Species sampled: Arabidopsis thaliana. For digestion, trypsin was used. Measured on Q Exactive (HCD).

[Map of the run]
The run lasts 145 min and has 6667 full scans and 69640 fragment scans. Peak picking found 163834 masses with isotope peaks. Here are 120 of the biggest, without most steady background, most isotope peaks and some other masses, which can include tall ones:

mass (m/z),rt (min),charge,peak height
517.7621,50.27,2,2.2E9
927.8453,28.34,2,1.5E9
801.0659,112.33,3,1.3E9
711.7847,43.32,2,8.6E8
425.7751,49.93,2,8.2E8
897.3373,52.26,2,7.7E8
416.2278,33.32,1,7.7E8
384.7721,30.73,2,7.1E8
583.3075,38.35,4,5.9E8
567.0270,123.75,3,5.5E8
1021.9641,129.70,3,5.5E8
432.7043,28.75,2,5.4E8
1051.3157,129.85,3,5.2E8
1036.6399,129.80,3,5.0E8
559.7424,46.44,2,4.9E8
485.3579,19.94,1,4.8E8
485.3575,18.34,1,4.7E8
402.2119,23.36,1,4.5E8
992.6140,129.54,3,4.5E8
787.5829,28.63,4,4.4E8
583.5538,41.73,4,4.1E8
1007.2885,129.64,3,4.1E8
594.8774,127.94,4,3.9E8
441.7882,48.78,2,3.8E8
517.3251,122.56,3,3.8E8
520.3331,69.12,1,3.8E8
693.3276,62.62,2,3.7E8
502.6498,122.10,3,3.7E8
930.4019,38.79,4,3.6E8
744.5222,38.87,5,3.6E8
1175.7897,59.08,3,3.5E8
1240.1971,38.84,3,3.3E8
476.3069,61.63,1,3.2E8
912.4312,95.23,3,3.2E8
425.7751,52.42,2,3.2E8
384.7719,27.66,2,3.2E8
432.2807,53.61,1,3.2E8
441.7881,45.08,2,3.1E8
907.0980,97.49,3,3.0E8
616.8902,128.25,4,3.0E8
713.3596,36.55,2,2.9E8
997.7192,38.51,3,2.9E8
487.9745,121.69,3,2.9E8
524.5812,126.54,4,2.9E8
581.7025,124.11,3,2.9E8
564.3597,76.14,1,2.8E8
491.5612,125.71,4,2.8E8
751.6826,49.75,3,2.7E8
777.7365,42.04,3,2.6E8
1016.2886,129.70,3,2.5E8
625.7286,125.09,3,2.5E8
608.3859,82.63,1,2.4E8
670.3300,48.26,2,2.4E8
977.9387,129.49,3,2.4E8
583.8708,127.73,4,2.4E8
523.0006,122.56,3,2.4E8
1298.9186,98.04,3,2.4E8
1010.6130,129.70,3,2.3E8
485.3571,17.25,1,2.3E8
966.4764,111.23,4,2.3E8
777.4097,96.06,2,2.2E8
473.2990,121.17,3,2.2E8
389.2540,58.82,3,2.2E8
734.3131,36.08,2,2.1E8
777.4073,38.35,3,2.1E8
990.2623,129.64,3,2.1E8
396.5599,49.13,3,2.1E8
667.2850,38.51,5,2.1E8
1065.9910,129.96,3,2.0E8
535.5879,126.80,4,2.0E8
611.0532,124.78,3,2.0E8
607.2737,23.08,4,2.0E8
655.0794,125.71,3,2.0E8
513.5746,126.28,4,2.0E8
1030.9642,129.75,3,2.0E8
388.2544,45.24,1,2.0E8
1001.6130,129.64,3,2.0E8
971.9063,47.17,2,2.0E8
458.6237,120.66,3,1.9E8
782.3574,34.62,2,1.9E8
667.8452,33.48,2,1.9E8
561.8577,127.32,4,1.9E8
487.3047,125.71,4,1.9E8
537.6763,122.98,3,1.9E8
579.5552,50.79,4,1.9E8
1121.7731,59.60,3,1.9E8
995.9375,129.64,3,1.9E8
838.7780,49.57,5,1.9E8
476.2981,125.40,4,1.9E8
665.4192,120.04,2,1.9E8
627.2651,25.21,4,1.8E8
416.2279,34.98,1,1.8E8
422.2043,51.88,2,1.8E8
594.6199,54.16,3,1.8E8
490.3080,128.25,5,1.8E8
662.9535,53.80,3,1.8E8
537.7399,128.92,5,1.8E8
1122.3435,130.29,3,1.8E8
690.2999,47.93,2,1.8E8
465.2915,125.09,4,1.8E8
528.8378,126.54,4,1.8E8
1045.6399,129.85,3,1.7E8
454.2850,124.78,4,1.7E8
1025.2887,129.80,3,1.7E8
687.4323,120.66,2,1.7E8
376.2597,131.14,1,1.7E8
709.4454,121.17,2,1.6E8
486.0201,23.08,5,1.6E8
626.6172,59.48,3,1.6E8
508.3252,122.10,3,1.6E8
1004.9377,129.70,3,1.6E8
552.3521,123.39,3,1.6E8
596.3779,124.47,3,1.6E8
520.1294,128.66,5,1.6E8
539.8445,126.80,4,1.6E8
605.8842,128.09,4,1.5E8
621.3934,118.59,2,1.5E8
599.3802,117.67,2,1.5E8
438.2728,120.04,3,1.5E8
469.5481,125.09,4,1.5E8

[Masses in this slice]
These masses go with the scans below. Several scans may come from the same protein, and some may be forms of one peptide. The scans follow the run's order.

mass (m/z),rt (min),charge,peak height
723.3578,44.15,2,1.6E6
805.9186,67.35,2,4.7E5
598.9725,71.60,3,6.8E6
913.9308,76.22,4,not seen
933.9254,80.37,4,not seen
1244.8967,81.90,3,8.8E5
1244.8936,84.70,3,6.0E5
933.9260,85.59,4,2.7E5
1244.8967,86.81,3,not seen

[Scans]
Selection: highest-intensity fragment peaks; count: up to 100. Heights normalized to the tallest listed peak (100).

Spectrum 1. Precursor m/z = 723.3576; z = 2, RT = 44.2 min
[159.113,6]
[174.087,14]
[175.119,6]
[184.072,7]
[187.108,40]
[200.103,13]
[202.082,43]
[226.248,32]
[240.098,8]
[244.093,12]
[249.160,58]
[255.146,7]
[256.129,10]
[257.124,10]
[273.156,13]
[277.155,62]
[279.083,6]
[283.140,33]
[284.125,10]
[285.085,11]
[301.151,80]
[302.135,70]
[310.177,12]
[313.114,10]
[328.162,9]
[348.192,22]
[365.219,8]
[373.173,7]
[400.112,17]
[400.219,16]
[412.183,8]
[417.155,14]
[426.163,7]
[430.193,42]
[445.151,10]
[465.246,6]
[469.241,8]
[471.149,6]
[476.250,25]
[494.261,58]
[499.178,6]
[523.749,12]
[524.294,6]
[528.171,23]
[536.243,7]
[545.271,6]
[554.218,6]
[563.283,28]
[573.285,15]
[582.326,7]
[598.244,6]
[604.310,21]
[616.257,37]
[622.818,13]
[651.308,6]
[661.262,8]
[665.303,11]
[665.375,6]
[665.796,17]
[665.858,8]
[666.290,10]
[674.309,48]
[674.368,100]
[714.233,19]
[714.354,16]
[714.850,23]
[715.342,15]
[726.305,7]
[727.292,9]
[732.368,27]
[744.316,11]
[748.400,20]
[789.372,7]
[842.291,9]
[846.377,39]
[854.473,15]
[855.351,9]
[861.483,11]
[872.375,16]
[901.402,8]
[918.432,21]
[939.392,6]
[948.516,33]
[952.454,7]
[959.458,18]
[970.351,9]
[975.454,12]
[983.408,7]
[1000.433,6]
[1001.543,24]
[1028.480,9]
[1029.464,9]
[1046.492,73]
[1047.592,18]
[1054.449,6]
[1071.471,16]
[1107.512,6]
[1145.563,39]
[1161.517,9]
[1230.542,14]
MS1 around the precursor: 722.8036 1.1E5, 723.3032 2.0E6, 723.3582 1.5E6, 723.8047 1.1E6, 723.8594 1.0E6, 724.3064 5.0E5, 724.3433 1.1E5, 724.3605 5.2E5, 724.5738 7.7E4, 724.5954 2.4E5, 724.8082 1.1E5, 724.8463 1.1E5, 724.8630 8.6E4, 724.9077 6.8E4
Assigned peaks: internal SV-CO 159.113, a2 174.087, b2-H2O 184.072, internal SV 187.108, b2 202.082, a3 273.156, b3-H2O 283.140, b3-NH3 284.125, b3 301.151, y2 310.177, b4 400.219, b5-H2O 469.241, y4-H2O 476.250, y4 494.261, y9²⁺ 523.749, y10-H3PO4²⁺ 524.294, y5-H3PO4 563.283, y10²⁺ 573.285, b6-H2O 582.326, y11²⁺ 622.818, y5 661.262, parent-H3PO4²⁺ 674.368, parent-H2O²⁺ 714.354, parent-NH3²⁺ 714.850, y7-H3PO4 748.400, y7 846.377, b9-H3PO4 854.473, y8-H3PO4 861.483, y9-H3PO4 948.516, b9 952.454, y8 959.458, y9-H2O 1028.480, y9-NH3 1029.464, y9 1046.492, y10-H3PO4 1047.592, y10 1145.563
Candidate: NSVVSLGKS[+79.9663]PSYK
Estimated confidence: secure, 99%
Protein: Protein REDUCED CHLOROPLAST COVERAGE 1 (REC1, F4HS99)

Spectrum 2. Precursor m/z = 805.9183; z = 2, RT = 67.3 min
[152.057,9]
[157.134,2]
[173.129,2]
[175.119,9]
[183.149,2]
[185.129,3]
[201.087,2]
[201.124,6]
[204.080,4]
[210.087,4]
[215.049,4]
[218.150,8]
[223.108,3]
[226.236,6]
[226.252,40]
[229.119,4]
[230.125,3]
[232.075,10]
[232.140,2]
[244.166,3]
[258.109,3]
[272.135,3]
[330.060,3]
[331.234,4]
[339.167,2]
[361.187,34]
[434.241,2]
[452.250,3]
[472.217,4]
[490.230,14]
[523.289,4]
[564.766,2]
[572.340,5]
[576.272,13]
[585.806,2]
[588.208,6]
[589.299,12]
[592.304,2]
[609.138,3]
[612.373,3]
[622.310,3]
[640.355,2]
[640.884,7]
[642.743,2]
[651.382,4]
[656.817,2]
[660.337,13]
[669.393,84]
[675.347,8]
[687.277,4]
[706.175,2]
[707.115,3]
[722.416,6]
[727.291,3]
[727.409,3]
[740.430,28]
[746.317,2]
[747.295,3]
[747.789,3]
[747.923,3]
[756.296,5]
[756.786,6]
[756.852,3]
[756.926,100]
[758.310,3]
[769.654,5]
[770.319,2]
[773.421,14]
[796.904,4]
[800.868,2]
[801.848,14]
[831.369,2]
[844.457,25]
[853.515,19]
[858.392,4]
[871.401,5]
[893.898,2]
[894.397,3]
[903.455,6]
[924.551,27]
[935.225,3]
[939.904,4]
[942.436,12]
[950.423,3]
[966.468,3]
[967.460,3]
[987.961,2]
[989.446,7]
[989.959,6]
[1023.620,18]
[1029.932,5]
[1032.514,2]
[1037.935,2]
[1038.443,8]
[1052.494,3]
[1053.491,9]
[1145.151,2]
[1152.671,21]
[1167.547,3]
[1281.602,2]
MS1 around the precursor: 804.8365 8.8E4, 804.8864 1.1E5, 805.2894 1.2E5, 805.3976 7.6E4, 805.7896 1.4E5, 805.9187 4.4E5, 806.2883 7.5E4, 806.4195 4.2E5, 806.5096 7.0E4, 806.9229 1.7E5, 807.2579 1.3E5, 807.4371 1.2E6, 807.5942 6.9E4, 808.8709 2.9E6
Assigned peaks: internal AL-CO 157.134, internal AL 185.129, y2-NH3 201.124, y2 218.150, internal EV 229.119, y3 331.234, internal PPGS 339.167, b3-H3PO4 361.187, internal PPGSI 452.250, b4-H3PO4 490.230, internal PPGSIA 523.289, y6 572.340, b4 588.208, b5-H3PO4 589.299, y13²⁺ 640.884, y7-H2O 651.382, b6-H3PO4 660.337, y7 669.393, b5 687.277, y14²⁺ 722.416, y8 740.430, parent-H3PO4²⁺ 756.926, b6 758.310, b7-H3PO4 773.421, parent-H2O²⁺ 796.904, b8-H3PO4 844.457, y9 853.515, b7 871.401, y10 924.551, b8 942.436, y11 1023.620, y12 1152.671
Candidate: S[+79.9663]YKEVALAPPGSIAK
Estimated confidence: secure, 99%
Protein: Protein REDUCED CHLOROPLAST COVERAGE 1 (REC1, F4HS99)

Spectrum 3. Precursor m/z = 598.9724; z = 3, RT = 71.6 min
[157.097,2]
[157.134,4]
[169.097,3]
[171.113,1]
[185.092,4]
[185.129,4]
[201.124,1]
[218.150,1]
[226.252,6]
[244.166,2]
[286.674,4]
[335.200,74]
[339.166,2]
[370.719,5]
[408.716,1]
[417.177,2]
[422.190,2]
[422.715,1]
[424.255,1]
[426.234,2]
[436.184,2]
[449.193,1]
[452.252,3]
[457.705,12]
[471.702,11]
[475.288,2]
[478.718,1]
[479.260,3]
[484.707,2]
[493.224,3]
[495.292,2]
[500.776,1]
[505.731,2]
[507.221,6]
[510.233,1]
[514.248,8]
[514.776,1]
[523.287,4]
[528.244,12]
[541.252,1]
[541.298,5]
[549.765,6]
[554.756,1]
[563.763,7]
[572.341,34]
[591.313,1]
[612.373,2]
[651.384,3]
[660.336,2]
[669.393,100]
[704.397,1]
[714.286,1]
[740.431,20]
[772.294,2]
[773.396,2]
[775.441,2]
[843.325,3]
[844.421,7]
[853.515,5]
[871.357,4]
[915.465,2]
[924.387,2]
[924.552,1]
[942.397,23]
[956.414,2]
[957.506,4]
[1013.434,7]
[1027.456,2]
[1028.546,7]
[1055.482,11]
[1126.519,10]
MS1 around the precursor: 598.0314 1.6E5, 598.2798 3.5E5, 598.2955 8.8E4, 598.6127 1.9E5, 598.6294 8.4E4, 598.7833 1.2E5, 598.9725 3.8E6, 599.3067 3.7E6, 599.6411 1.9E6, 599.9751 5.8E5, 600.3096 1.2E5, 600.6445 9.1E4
Compared with scan 2, the neutral mass is about 184.07 Da heavier. Shared peaks include that scan's y2, y6, y7, y8, y9 and y10. Shifted by that mass: scan 2's b4 to 772.294 (b6 here), b5 to 871.357 (b7 here), b6 to 942.397 (b8 here), b7 to 1055.482 (b9 here), b8 to 1126.519 (b10 here).
Assigned peaks: a2 157.097, internal AL-CO 157.134, internal AP 169.097, internal VA 171.113, b2 185.092, internal AL 185.129, y2-NH3 201.124, y2 218.150, y6²⁺ 286.674, y7²⁺ 335.200, internal PPGS 339.166, y8²⁺ 370.719, b4-H3PO4 417.177, b8-H3PO4²⁺ 422.715, internal PGSIA 426.234, b7²⁺ 436.184, internal PPGSI 452.252, b8²⁺ 471.702, y5 475.288, b9-H3PO4²⁺ 479.260, b10-H3PO4²⁺ 514.776, internal PPGSIA 523.287, b9²⁺ 528.244, b10-H2O²⁺ 554.756, b10²⁺ 563.763, y6 572.341, y7-H2O 651.384, y7 669.393, y8 740.431, b6 772.294, b8-H3PO4 844.421, y9 853.515, b7 871.357, b8-H2O 924.387, y10 924.552, b8 942.397, b9-H3PO4 957.506, b10-H3PO4 1028.546, b9 1055.482, b10 1126.519
Candidate: SPS[+79.9663]YKEVALAPPGSIAK
Estimated confidence: favoured, 80%
Other possibilities: S[+79.9663]PSYKEVALAPPGSIAK, outside chance, 20%
Positional isomers that this scan does not fully resolve.
Protein: Protein REDUCED CHLOROPLAST COVERAGE 1 (REC1, F4HS99)

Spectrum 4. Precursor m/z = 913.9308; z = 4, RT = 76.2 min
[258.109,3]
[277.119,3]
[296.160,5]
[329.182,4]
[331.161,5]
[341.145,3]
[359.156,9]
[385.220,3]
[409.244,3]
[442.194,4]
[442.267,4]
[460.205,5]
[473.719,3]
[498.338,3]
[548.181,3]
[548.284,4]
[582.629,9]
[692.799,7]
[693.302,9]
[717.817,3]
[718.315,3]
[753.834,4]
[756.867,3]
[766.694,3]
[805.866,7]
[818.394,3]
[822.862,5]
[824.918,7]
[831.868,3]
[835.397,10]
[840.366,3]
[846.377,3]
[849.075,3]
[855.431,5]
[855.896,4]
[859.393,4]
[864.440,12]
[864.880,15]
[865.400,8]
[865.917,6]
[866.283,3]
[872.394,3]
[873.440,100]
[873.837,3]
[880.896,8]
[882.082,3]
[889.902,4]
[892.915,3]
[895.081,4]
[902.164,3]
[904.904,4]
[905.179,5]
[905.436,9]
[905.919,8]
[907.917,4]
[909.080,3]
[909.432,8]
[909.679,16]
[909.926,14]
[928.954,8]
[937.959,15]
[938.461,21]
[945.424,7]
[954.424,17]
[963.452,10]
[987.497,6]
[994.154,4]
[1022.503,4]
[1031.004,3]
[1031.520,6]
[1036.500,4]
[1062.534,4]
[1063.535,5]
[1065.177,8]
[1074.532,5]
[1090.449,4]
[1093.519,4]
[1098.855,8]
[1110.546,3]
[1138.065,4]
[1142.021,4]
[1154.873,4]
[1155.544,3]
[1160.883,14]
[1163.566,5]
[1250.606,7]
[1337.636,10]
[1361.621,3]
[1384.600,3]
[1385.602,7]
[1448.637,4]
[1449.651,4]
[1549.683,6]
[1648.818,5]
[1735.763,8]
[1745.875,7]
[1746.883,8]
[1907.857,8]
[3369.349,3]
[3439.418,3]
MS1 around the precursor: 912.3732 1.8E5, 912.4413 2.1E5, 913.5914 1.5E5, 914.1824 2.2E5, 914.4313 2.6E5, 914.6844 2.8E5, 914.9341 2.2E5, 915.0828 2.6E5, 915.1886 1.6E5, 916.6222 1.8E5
Assigned peaks: internal AGE 258.109, internal PPT 296.160, internal TVQ 329.182, a4 331.161, b4-H2O 341.145, b4 359.156, y3 385.220, internal PPTL 409.244, b5-H2O 442.194, b5 460.205, y8-NH3²⁺ 473.719, y4 548.284, y16³⁺ 582.629, b14²⁺ 717.817, b14²⁺+i 718.315, y15²⁺ 824.918, y7 835.397, b17²⁺ 840.366, y16-H2O²⁺ 864.440, y16²⁺ 873.440, b18-H2O²⁺ 880.896, b18²⁺ 889.902, parent-H2O⁴⁺ 909.432, parent-NH3⁴⁺ 909.679, parent-NH3⁴⁺+i 909.926, y17-H2O²⁺ 928.954, y17²⁺ 937.959, y17²⁺+i 938.461, b19²⁺ 954.424, y8 963.452, y18²⁺ 987.497, y19-NH3²⁺ 1022.503, y19²⁺ 1031.004, y9 1062.534, y9+i 1063.535, y30³⁺ 1065.177, y20²⁺ 1074.532, b11 1090.449, y31³⁺ 1098.855, y33³⁺ 1160.883, y10 1163.566, y11 1250.606, y12 1337.636, y15 1648.818, y16 1745.875, y16+i 1746.883, b19 1907.857
Candidate: TAGETSEEDGLKTDASSVEPPTLSSTVQSEAYHTK
Estimated confidence: secure, 99%
Protein: Protein REDUCED CHLOROPLAST COVERAGE 1 (REC1, F4HS99)

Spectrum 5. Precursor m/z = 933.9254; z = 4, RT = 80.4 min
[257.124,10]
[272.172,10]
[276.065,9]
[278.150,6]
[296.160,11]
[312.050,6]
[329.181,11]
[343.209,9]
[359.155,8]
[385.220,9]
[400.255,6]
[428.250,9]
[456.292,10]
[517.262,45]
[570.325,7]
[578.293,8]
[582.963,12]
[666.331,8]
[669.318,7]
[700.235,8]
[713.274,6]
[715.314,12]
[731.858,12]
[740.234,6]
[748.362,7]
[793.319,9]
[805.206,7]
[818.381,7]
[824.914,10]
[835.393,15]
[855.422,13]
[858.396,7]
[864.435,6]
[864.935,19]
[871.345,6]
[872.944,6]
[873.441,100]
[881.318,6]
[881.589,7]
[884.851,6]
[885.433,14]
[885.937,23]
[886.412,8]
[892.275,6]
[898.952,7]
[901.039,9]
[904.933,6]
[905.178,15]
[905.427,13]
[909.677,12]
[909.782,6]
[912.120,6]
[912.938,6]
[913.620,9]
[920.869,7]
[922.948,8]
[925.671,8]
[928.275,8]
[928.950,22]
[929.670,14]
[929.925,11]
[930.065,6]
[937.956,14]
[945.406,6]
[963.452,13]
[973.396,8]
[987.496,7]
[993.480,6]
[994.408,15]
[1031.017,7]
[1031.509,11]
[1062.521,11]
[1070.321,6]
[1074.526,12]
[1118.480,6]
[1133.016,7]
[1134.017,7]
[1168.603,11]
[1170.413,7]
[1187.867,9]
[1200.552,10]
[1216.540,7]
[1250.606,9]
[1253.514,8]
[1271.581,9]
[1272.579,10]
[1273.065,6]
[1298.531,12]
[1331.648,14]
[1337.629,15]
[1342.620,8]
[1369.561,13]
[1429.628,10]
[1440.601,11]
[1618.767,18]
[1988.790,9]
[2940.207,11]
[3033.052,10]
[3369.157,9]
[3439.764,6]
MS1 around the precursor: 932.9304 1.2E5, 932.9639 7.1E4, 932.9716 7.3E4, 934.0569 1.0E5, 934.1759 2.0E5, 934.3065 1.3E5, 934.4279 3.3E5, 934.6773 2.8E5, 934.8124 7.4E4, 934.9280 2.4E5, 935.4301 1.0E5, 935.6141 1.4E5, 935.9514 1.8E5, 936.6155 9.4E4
Relative to scan 4, this peptide measures about 79.98 Da heavier. Recurring here: scan 4's y11, y12, y15²⁺, y16²⁺, y17²⁺, y18²⁺, y19²⁺ and y20²⁺. Moved by the same mass, divided by the ion's charge: that scan's b11 to 1170.413, b19²⁺ to 994.408.
Assigned peaks: internal PPT-H2O 278.150, internal PPT 296.160, internal TVQ 329.181, b4 359.155, y3 385.220, internal GLKT 400.255, y12²⁺ 669.318, y6 748.362, b15²⁺ 793.319, y7-NH3 818.381, y15²⁺ 824.914, y7 835.393, y16-H2O²⁺ 864.435, y16-NH3²⁺ 864.935, b17-H2O²⁺ 871.345, y16²⁺ 873.441, b18-H2O²⁺ 920.869, y17-H2O²⁺ 928.950, parent-NH3⁴⁺ 929.670, parent-NH3⁴⁺+i 929.925, y17²⁺ 937.956, b19-H3PO4²⁺ 945.406, y8 963.452, y18²⁺ 987.496, b19²⁺ 994.408, y19²⁺ 1031.017, y19²⁺+i 1031.509, y9 1062.521, y20²⁺ 1074.526, b11 1170.413, b12-H3PO4 1200.552, y11 1250.606, b12 1298.531, y12 1337.629
Candidate: TAGETS[+79.9663]EEDGLKTDASSVEPPTLSSTVQSEAYHTK
Estimated confidence: uncertain, 60%
Other possibilities: TAGET[+79.9663]SEEDGLKTDASSVEPPTLSSTVQSEAYHTK, outside chance, 25%
Positional isomers that this scan does not fully resolve.
Protein: Protein REDUCED CHLOROPLAST COVERAGE 1 (REC1, F4HS99)

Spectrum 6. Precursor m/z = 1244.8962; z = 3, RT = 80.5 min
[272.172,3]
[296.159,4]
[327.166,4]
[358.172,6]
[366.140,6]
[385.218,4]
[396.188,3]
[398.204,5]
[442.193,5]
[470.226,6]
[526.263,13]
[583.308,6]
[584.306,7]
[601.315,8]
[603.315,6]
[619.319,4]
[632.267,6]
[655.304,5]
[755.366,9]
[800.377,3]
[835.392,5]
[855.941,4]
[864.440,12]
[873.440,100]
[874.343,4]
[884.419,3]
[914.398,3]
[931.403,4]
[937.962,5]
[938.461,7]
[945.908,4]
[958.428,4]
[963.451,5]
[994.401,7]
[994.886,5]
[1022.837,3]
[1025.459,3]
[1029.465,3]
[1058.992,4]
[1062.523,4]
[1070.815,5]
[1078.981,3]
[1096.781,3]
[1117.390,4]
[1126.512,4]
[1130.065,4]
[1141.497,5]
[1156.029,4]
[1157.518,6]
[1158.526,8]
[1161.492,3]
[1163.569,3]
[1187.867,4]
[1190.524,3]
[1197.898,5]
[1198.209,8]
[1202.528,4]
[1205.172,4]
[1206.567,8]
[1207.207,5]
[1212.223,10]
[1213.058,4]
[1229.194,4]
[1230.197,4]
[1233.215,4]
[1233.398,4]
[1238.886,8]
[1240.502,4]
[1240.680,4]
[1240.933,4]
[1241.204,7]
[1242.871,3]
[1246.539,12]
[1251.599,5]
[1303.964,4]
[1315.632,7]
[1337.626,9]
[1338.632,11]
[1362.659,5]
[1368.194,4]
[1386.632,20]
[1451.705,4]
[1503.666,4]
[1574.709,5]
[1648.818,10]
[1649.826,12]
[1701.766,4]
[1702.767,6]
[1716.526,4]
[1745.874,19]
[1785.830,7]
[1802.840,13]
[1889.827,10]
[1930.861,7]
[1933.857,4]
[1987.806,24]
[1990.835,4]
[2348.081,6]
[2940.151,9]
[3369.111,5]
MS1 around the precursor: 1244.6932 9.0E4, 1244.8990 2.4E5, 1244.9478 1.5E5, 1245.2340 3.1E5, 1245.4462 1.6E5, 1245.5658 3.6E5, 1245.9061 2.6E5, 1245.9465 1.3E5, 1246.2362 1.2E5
Assigned peaks: internal PPT 296.159, y3 385.218, b5-H3PO4 442.193, internal PPTLSS 583.308, y5-H2O 601.315, y5 619.319, y7 835.392, y16-H2O²⁺ 864.440, y16²⁺ 873.440, y17²⁺ 937.962, y17²⁺+i 938.461, y8 963.451, b19²⁺ 994.401, y9 1062.523, y10 1163.569, parent-H3PO4³⁺ 1212.223, parent-H2O³⁺ 1238.886, y12 1337.626, y12+i 1338.632, y15 1648.818, y15+i 1649.826, y16 1745.874, b19-H3PO4 1889.827, b19 1987.806
Candidate: T[+79.9663]AGETSEEDGLKTDASSVEPPTLSSTVQSEAYHTK
Estimated confidence: outside chance, 20%
Other possibilities: TAGETSEEDGLKTDAS[+79.9663]SVEPPTLSSTVQSEAYHTK, outside chance, 15%; TAGET[+79.9663]SEEDGLKTDASSVEPPTLSSTVQSEAYHTK, outside chance, 15%; TAGETS[+79.9663]EEDGLKTDASSVEPPTLSSTVQSEAYHTK, outside chance, 10%
Positional isomers that this scan does not fully resolve.
Protein: Protein REDUCED CHLOROPLAST COVERAGE 1 (REC1, F4HS99), if the peptide is right

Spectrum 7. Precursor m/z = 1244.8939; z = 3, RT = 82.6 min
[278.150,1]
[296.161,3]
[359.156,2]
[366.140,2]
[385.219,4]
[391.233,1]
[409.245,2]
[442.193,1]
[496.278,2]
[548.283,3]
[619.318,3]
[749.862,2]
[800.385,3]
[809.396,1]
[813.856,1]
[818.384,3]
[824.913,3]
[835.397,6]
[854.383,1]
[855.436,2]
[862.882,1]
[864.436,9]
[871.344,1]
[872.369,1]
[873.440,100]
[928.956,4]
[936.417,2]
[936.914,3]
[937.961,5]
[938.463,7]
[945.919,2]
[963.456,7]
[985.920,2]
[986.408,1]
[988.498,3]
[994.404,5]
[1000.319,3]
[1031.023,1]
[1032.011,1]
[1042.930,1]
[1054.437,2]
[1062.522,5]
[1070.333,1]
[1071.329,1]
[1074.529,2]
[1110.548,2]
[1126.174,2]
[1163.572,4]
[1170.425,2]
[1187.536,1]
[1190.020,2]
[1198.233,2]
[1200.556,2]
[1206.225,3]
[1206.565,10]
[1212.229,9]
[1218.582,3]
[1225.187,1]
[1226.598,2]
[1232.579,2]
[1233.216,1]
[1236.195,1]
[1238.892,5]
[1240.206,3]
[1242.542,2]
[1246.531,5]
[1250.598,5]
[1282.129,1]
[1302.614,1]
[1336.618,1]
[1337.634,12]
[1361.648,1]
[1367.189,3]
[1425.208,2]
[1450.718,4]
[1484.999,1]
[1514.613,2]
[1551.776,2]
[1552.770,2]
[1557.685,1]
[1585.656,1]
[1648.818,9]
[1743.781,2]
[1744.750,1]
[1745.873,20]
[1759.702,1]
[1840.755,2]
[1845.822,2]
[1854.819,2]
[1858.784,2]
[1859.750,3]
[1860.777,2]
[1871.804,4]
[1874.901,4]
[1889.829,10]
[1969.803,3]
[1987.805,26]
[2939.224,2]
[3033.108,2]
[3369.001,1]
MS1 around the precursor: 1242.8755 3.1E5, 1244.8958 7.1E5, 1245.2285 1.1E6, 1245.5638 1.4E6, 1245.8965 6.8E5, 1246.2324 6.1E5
Against scan 4, this peptide measures about 79.97 Da heavier. The peaks in common include scan 4's y12, y15, y15²⁺, y16, y16²⁺, y17²⁺, y19²⁺ and y20²⁺. Shifted by that mass, divided by the ion's charge: scan 4's b11 to 1170.425, b19 to 1987.805, b19²⁺ to 994.404, y33³⁺ to 1187.536.
Assigned peaks: internal PPT-H2O 278.150, internal PPT 296.161, b4 359.156, y3 385.219, internal PPTL 409.245, b5-H2O 442.193, internal PPTLS 496.278, y4 548.283, y5 619.318, y15²⁺ 824.913, y7 835.397, y16-H2O²⁺ 864.436, b17-H2O²⁺ 871.344, y16²⁺ 873.440, y17-H2O²⁺ 928.956, y17²⁺ 937.961, y17²⁺+i 938.463, y8 963.456, b19²⁺ 994.404, b9 1000.319, y19²⁺ 1031.023, b20²⁺ 1042.930, y9 1062.522, y20²⁺ 1074.529, y10 1163.572, b11 1170.425, y33³⁺ 1187.536, b23-NH3²⁺ 1190.020, parent-H3PO4³⁺ 1212.229, y11-H2O 1232.579, parent-H2O³⁺ 1238.892, y11 1250.598, y24²⁺ 1282.129, b27-H3PO4²⁺ 1336.618, y12 1337.634, y26²⁺ 1367.189, y13 1450.718, y14 1551.776, y14+i 1552.770, b30²⁺ 1557.685, y15 1648.818, y32-NH3²⁺ 1743.781, y16 1745.873, b17 1759.702, b18-H2O 1840.755, y17 1874.901, b19-H3PO4 1889.829, b19-H2O 1969.803, b19 1987.805
Candidate: TAGETS[+79.9663]EEDGLKTDASSVEPPTLSSTVQSEAYHTK
Estimated confidence: uncertain, 55%
Other possibilities: TAGET[+79.9663]SEEDGLKTDASSVEPPTLSSTVQSEAYHTK, uncertain, 40%
Positional isomers that this scan does not fully resolve.
Protein: Protein REDUCED CHLOROPLAST COVERAGE 1 (REC1, F4HS99)

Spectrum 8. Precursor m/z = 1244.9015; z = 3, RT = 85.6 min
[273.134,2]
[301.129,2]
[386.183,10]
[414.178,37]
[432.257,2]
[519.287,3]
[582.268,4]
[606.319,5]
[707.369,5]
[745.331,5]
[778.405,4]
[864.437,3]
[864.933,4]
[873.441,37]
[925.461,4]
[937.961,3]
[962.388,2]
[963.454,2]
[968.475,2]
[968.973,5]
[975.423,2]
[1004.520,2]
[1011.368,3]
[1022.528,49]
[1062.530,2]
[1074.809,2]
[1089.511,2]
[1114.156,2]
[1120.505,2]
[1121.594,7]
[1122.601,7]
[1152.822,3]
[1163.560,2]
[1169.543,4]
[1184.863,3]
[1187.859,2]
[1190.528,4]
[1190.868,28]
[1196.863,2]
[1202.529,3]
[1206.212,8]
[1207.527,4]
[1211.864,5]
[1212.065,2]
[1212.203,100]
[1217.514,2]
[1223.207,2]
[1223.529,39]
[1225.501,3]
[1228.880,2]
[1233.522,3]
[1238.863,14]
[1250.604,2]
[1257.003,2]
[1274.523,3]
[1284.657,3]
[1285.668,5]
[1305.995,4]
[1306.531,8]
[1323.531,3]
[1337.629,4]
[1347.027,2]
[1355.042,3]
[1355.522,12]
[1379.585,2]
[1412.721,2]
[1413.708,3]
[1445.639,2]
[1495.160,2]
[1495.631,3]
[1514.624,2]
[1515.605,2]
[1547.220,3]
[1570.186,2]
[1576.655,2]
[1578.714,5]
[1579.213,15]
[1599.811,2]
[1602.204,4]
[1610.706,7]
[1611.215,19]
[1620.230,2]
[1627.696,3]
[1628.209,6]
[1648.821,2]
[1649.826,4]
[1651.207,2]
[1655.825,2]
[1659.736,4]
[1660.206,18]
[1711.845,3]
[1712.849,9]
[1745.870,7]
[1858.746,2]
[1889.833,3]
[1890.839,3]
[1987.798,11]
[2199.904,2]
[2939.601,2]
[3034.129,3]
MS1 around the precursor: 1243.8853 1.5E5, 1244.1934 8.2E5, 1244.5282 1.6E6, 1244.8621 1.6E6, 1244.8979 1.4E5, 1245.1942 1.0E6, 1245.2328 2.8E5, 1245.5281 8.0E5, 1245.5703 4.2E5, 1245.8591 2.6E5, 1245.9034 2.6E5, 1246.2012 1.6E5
Assigned peaks: y16-H2O²⁺ 864.437, y16-NH3²⁺ 864.933, y16²⁺ 873.441, y17²⁺ 937.961, y8 963.454, y9 1062.530, y10 1163.560, b24-NH3²⁺ 1233.522, y11 1250.604, y12 1337.629, y15 1648.821, y15+i 1649.826, y16 1745.870, b18 1858.746, b19-H3PO4 1889.833, b19-H3PO4+i 1890.839, b19 1987.798
Candidate: T[+79.9663]AGETSEEDGLKTDASSVEPPTLSSTVQSEAYHTK
Estimated confidence: outside chance, 25%
Other possibilities: TAGETSEEDGLKTDAS[+79.9663]SVEPPTLSSTVQSEAYHTK, outside chance, 10%; TAGETS[+79.9663]EEDGLKTDASSVEPPTLSSTVQSEAYHTK, outside chance, 10%; TAGET[+79.9663]SEEDGLKTDASSVEPPTLSSTVQSEAYHTK, outside chance, 5%
Positional isomers that this scan does not fully resolve.
Protein: Protein REDUCED CHLOROPLAST COVERAGE 1 (REC1, F4HS99), if the peptide is right

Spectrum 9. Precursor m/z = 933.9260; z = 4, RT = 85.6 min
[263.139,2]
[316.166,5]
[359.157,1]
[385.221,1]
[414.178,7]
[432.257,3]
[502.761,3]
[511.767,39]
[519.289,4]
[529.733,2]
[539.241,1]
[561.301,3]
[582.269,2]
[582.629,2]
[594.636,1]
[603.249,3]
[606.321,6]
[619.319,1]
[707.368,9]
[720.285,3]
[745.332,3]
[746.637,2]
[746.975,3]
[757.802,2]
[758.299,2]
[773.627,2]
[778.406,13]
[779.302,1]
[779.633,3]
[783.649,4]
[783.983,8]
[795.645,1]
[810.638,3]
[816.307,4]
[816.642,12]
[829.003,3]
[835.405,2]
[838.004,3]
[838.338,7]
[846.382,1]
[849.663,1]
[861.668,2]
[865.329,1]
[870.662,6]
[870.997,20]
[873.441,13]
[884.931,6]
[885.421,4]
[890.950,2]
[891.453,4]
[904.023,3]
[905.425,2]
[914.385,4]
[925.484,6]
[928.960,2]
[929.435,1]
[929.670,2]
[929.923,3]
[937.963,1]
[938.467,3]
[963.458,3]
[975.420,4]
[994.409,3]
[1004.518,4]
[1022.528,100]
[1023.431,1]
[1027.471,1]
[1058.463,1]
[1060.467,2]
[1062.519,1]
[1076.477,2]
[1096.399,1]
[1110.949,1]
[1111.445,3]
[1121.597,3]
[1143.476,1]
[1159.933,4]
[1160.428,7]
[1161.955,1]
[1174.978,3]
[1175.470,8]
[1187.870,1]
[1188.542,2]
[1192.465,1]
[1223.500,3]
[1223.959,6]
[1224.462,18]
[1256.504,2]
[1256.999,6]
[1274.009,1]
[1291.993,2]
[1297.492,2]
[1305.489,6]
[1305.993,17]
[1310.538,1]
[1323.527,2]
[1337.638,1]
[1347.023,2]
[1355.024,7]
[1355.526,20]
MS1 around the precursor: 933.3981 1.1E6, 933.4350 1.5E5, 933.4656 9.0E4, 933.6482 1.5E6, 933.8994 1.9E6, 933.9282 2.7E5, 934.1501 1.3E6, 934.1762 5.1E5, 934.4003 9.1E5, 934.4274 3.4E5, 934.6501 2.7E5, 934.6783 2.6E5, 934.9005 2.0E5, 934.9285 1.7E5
Assigned peaks: b4 359.157, y3 385.221, y16³⁺ 582.629, y5 619.319, b14²⁺ 757.802, b14²⁺+i 758.299, y7 835.405, y16²⁺ 873.441, y17-H2O²⁺ 928.960, parent-NH3⁴⁺ 929.670, parent-NH3⁴⁺+i 929.923, y17²⁺ 937.963, y17²⁺+i 938.467, y8 963.458, b19²⁺ 994.409, y9 1062.519, y12 1337.638
Candidate: TAGETS[+79.9663]EEDGLKTDASSVEPPTLSSTVQSEAYHTK
Estimated confidence: outside chance, 35%
Other possibilities: TAGET[+79.9663]SEEDGLKTDASSVEPPTLSSTVQSEAYHTK, outside chance, 15%; TAGETSEEDGLKTDAS[+79.9663]SVEPPTLSSTVQSEAYHTK, outside chance, 10%; TAGETSEEDGLKTDASS[+79.9663]VEPPTLSSTVQSEAYHTK, outside chance, 10%
Positional isomers that this scan does not fully resolve.
Protein: Protein REDUCED CHLOROPLAST COVERAGE 1 (REC1, F4HS99), if the peptide is right

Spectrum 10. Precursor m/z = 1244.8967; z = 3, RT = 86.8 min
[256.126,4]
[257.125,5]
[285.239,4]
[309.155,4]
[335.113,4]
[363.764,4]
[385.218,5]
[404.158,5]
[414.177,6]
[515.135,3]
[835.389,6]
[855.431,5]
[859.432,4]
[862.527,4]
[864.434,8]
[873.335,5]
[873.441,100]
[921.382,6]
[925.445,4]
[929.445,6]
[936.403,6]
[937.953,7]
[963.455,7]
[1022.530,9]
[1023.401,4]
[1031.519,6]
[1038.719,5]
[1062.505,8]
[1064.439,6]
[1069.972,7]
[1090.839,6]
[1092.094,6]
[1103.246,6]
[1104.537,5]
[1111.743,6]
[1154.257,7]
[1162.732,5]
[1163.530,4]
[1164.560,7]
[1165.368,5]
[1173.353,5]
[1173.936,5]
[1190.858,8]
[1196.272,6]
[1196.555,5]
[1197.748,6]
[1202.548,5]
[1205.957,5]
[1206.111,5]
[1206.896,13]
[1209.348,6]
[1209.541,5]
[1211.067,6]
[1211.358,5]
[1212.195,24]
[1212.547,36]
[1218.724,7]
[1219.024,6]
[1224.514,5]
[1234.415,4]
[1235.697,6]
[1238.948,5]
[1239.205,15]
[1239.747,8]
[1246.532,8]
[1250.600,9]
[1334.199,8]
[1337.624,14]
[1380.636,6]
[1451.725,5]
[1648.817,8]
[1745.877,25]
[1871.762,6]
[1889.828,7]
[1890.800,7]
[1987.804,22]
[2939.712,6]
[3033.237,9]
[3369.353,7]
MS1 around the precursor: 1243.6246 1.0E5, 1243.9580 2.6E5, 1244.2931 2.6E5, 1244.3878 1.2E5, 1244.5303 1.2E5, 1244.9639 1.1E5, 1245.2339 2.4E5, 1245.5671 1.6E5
Assigned peaks: y3 385.218, y7 835.389, y16-H2O²⁺ 864.434, y16²⁺ 873.441, b18-NH3²⁺ 921.382, y17-NH3²⁺ 929.445, y17²⁺ 937.953, y8 963.455, y9 1062.505, parent-NH3³⁺ 1239.205, y11 1250.600, y12 1337.624, y15 1648.817, y16 1745.877, b19-H3PO4 1889.828, b19 1987.804
Candidate: TAGETS[+79.9663]EEDGLKTDASSVEPPTLSSTVQSEAYHTK
Estimated confidence: outside chance, 25%
Other possibilities: T[+79.9663]AGETSEEDGLKTDASSVEPPTLSSTVQSEAYHTK, outside chance, 20%; TAGETSEEDGLKTDAS[+79.9663]SVEPPTLSSTVQSEAYHTK, outside chance, 15%; TAGET[+79.9663]SEEDGLKTDASSVEPPTLSSTVQSEAYHTK, outside chance, 15%
Positional isomers that this scan does not fully resolve.
Protein: Protein REDUCED CHLOROPLAST COVERAGE 1 (REC1, F4HS99), if the peptide is right

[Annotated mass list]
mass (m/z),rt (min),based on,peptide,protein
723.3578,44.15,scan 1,NSVVSLGKS[+79.9663]PSYK,REC1
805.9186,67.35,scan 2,S[+79.9663]YKEVALAPPGSIAK,REC1
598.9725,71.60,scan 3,SPS[+79.9663]YKEVALAPPGSIAK (site uncertain),REC1
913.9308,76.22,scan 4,TAGETSEEDGLKTDASSVEPPTLSSTVQSEAYHTK,REC1
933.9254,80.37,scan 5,TAGETS[+79.9663]EEDGLKTDASSVEPPTLSSTVQSEAYHTK (site uncertain),REC1
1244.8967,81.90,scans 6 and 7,TAGETS[+79.9663]EEDGLKTDASSVEPPTLSSTVQSEAYHTK (site uncertain),REC1
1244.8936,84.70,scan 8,T[+79.9663]AGETSEEDGLKTDASSVEPPTLSSTVQSEAYHTK (only a guess),"REC1, if the peptide is right"
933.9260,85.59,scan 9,TAGETS[+79.9663]EEDGLKTDASSVEPPTLSSTVQSEAYHTK (only a guess),"REC1, if the peptide is right"
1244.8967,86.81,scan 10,TAGETS[+79.9663]EEDGLKTDASSVEPPTLSSTVQSEAYHTK (only a guess),"REC1, if the peptide is right"

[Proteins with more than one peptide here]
- Scans 1, 2, 3, 4, 5 and 7: 4 peptides of Protein REDUCED CHLOROPLAST COVERAGE 1 (REC1, F4HS99). These scans cover residues 1354-1413 of its 1797 residues. Scans 6, 8, 9 and 10 may belong here too.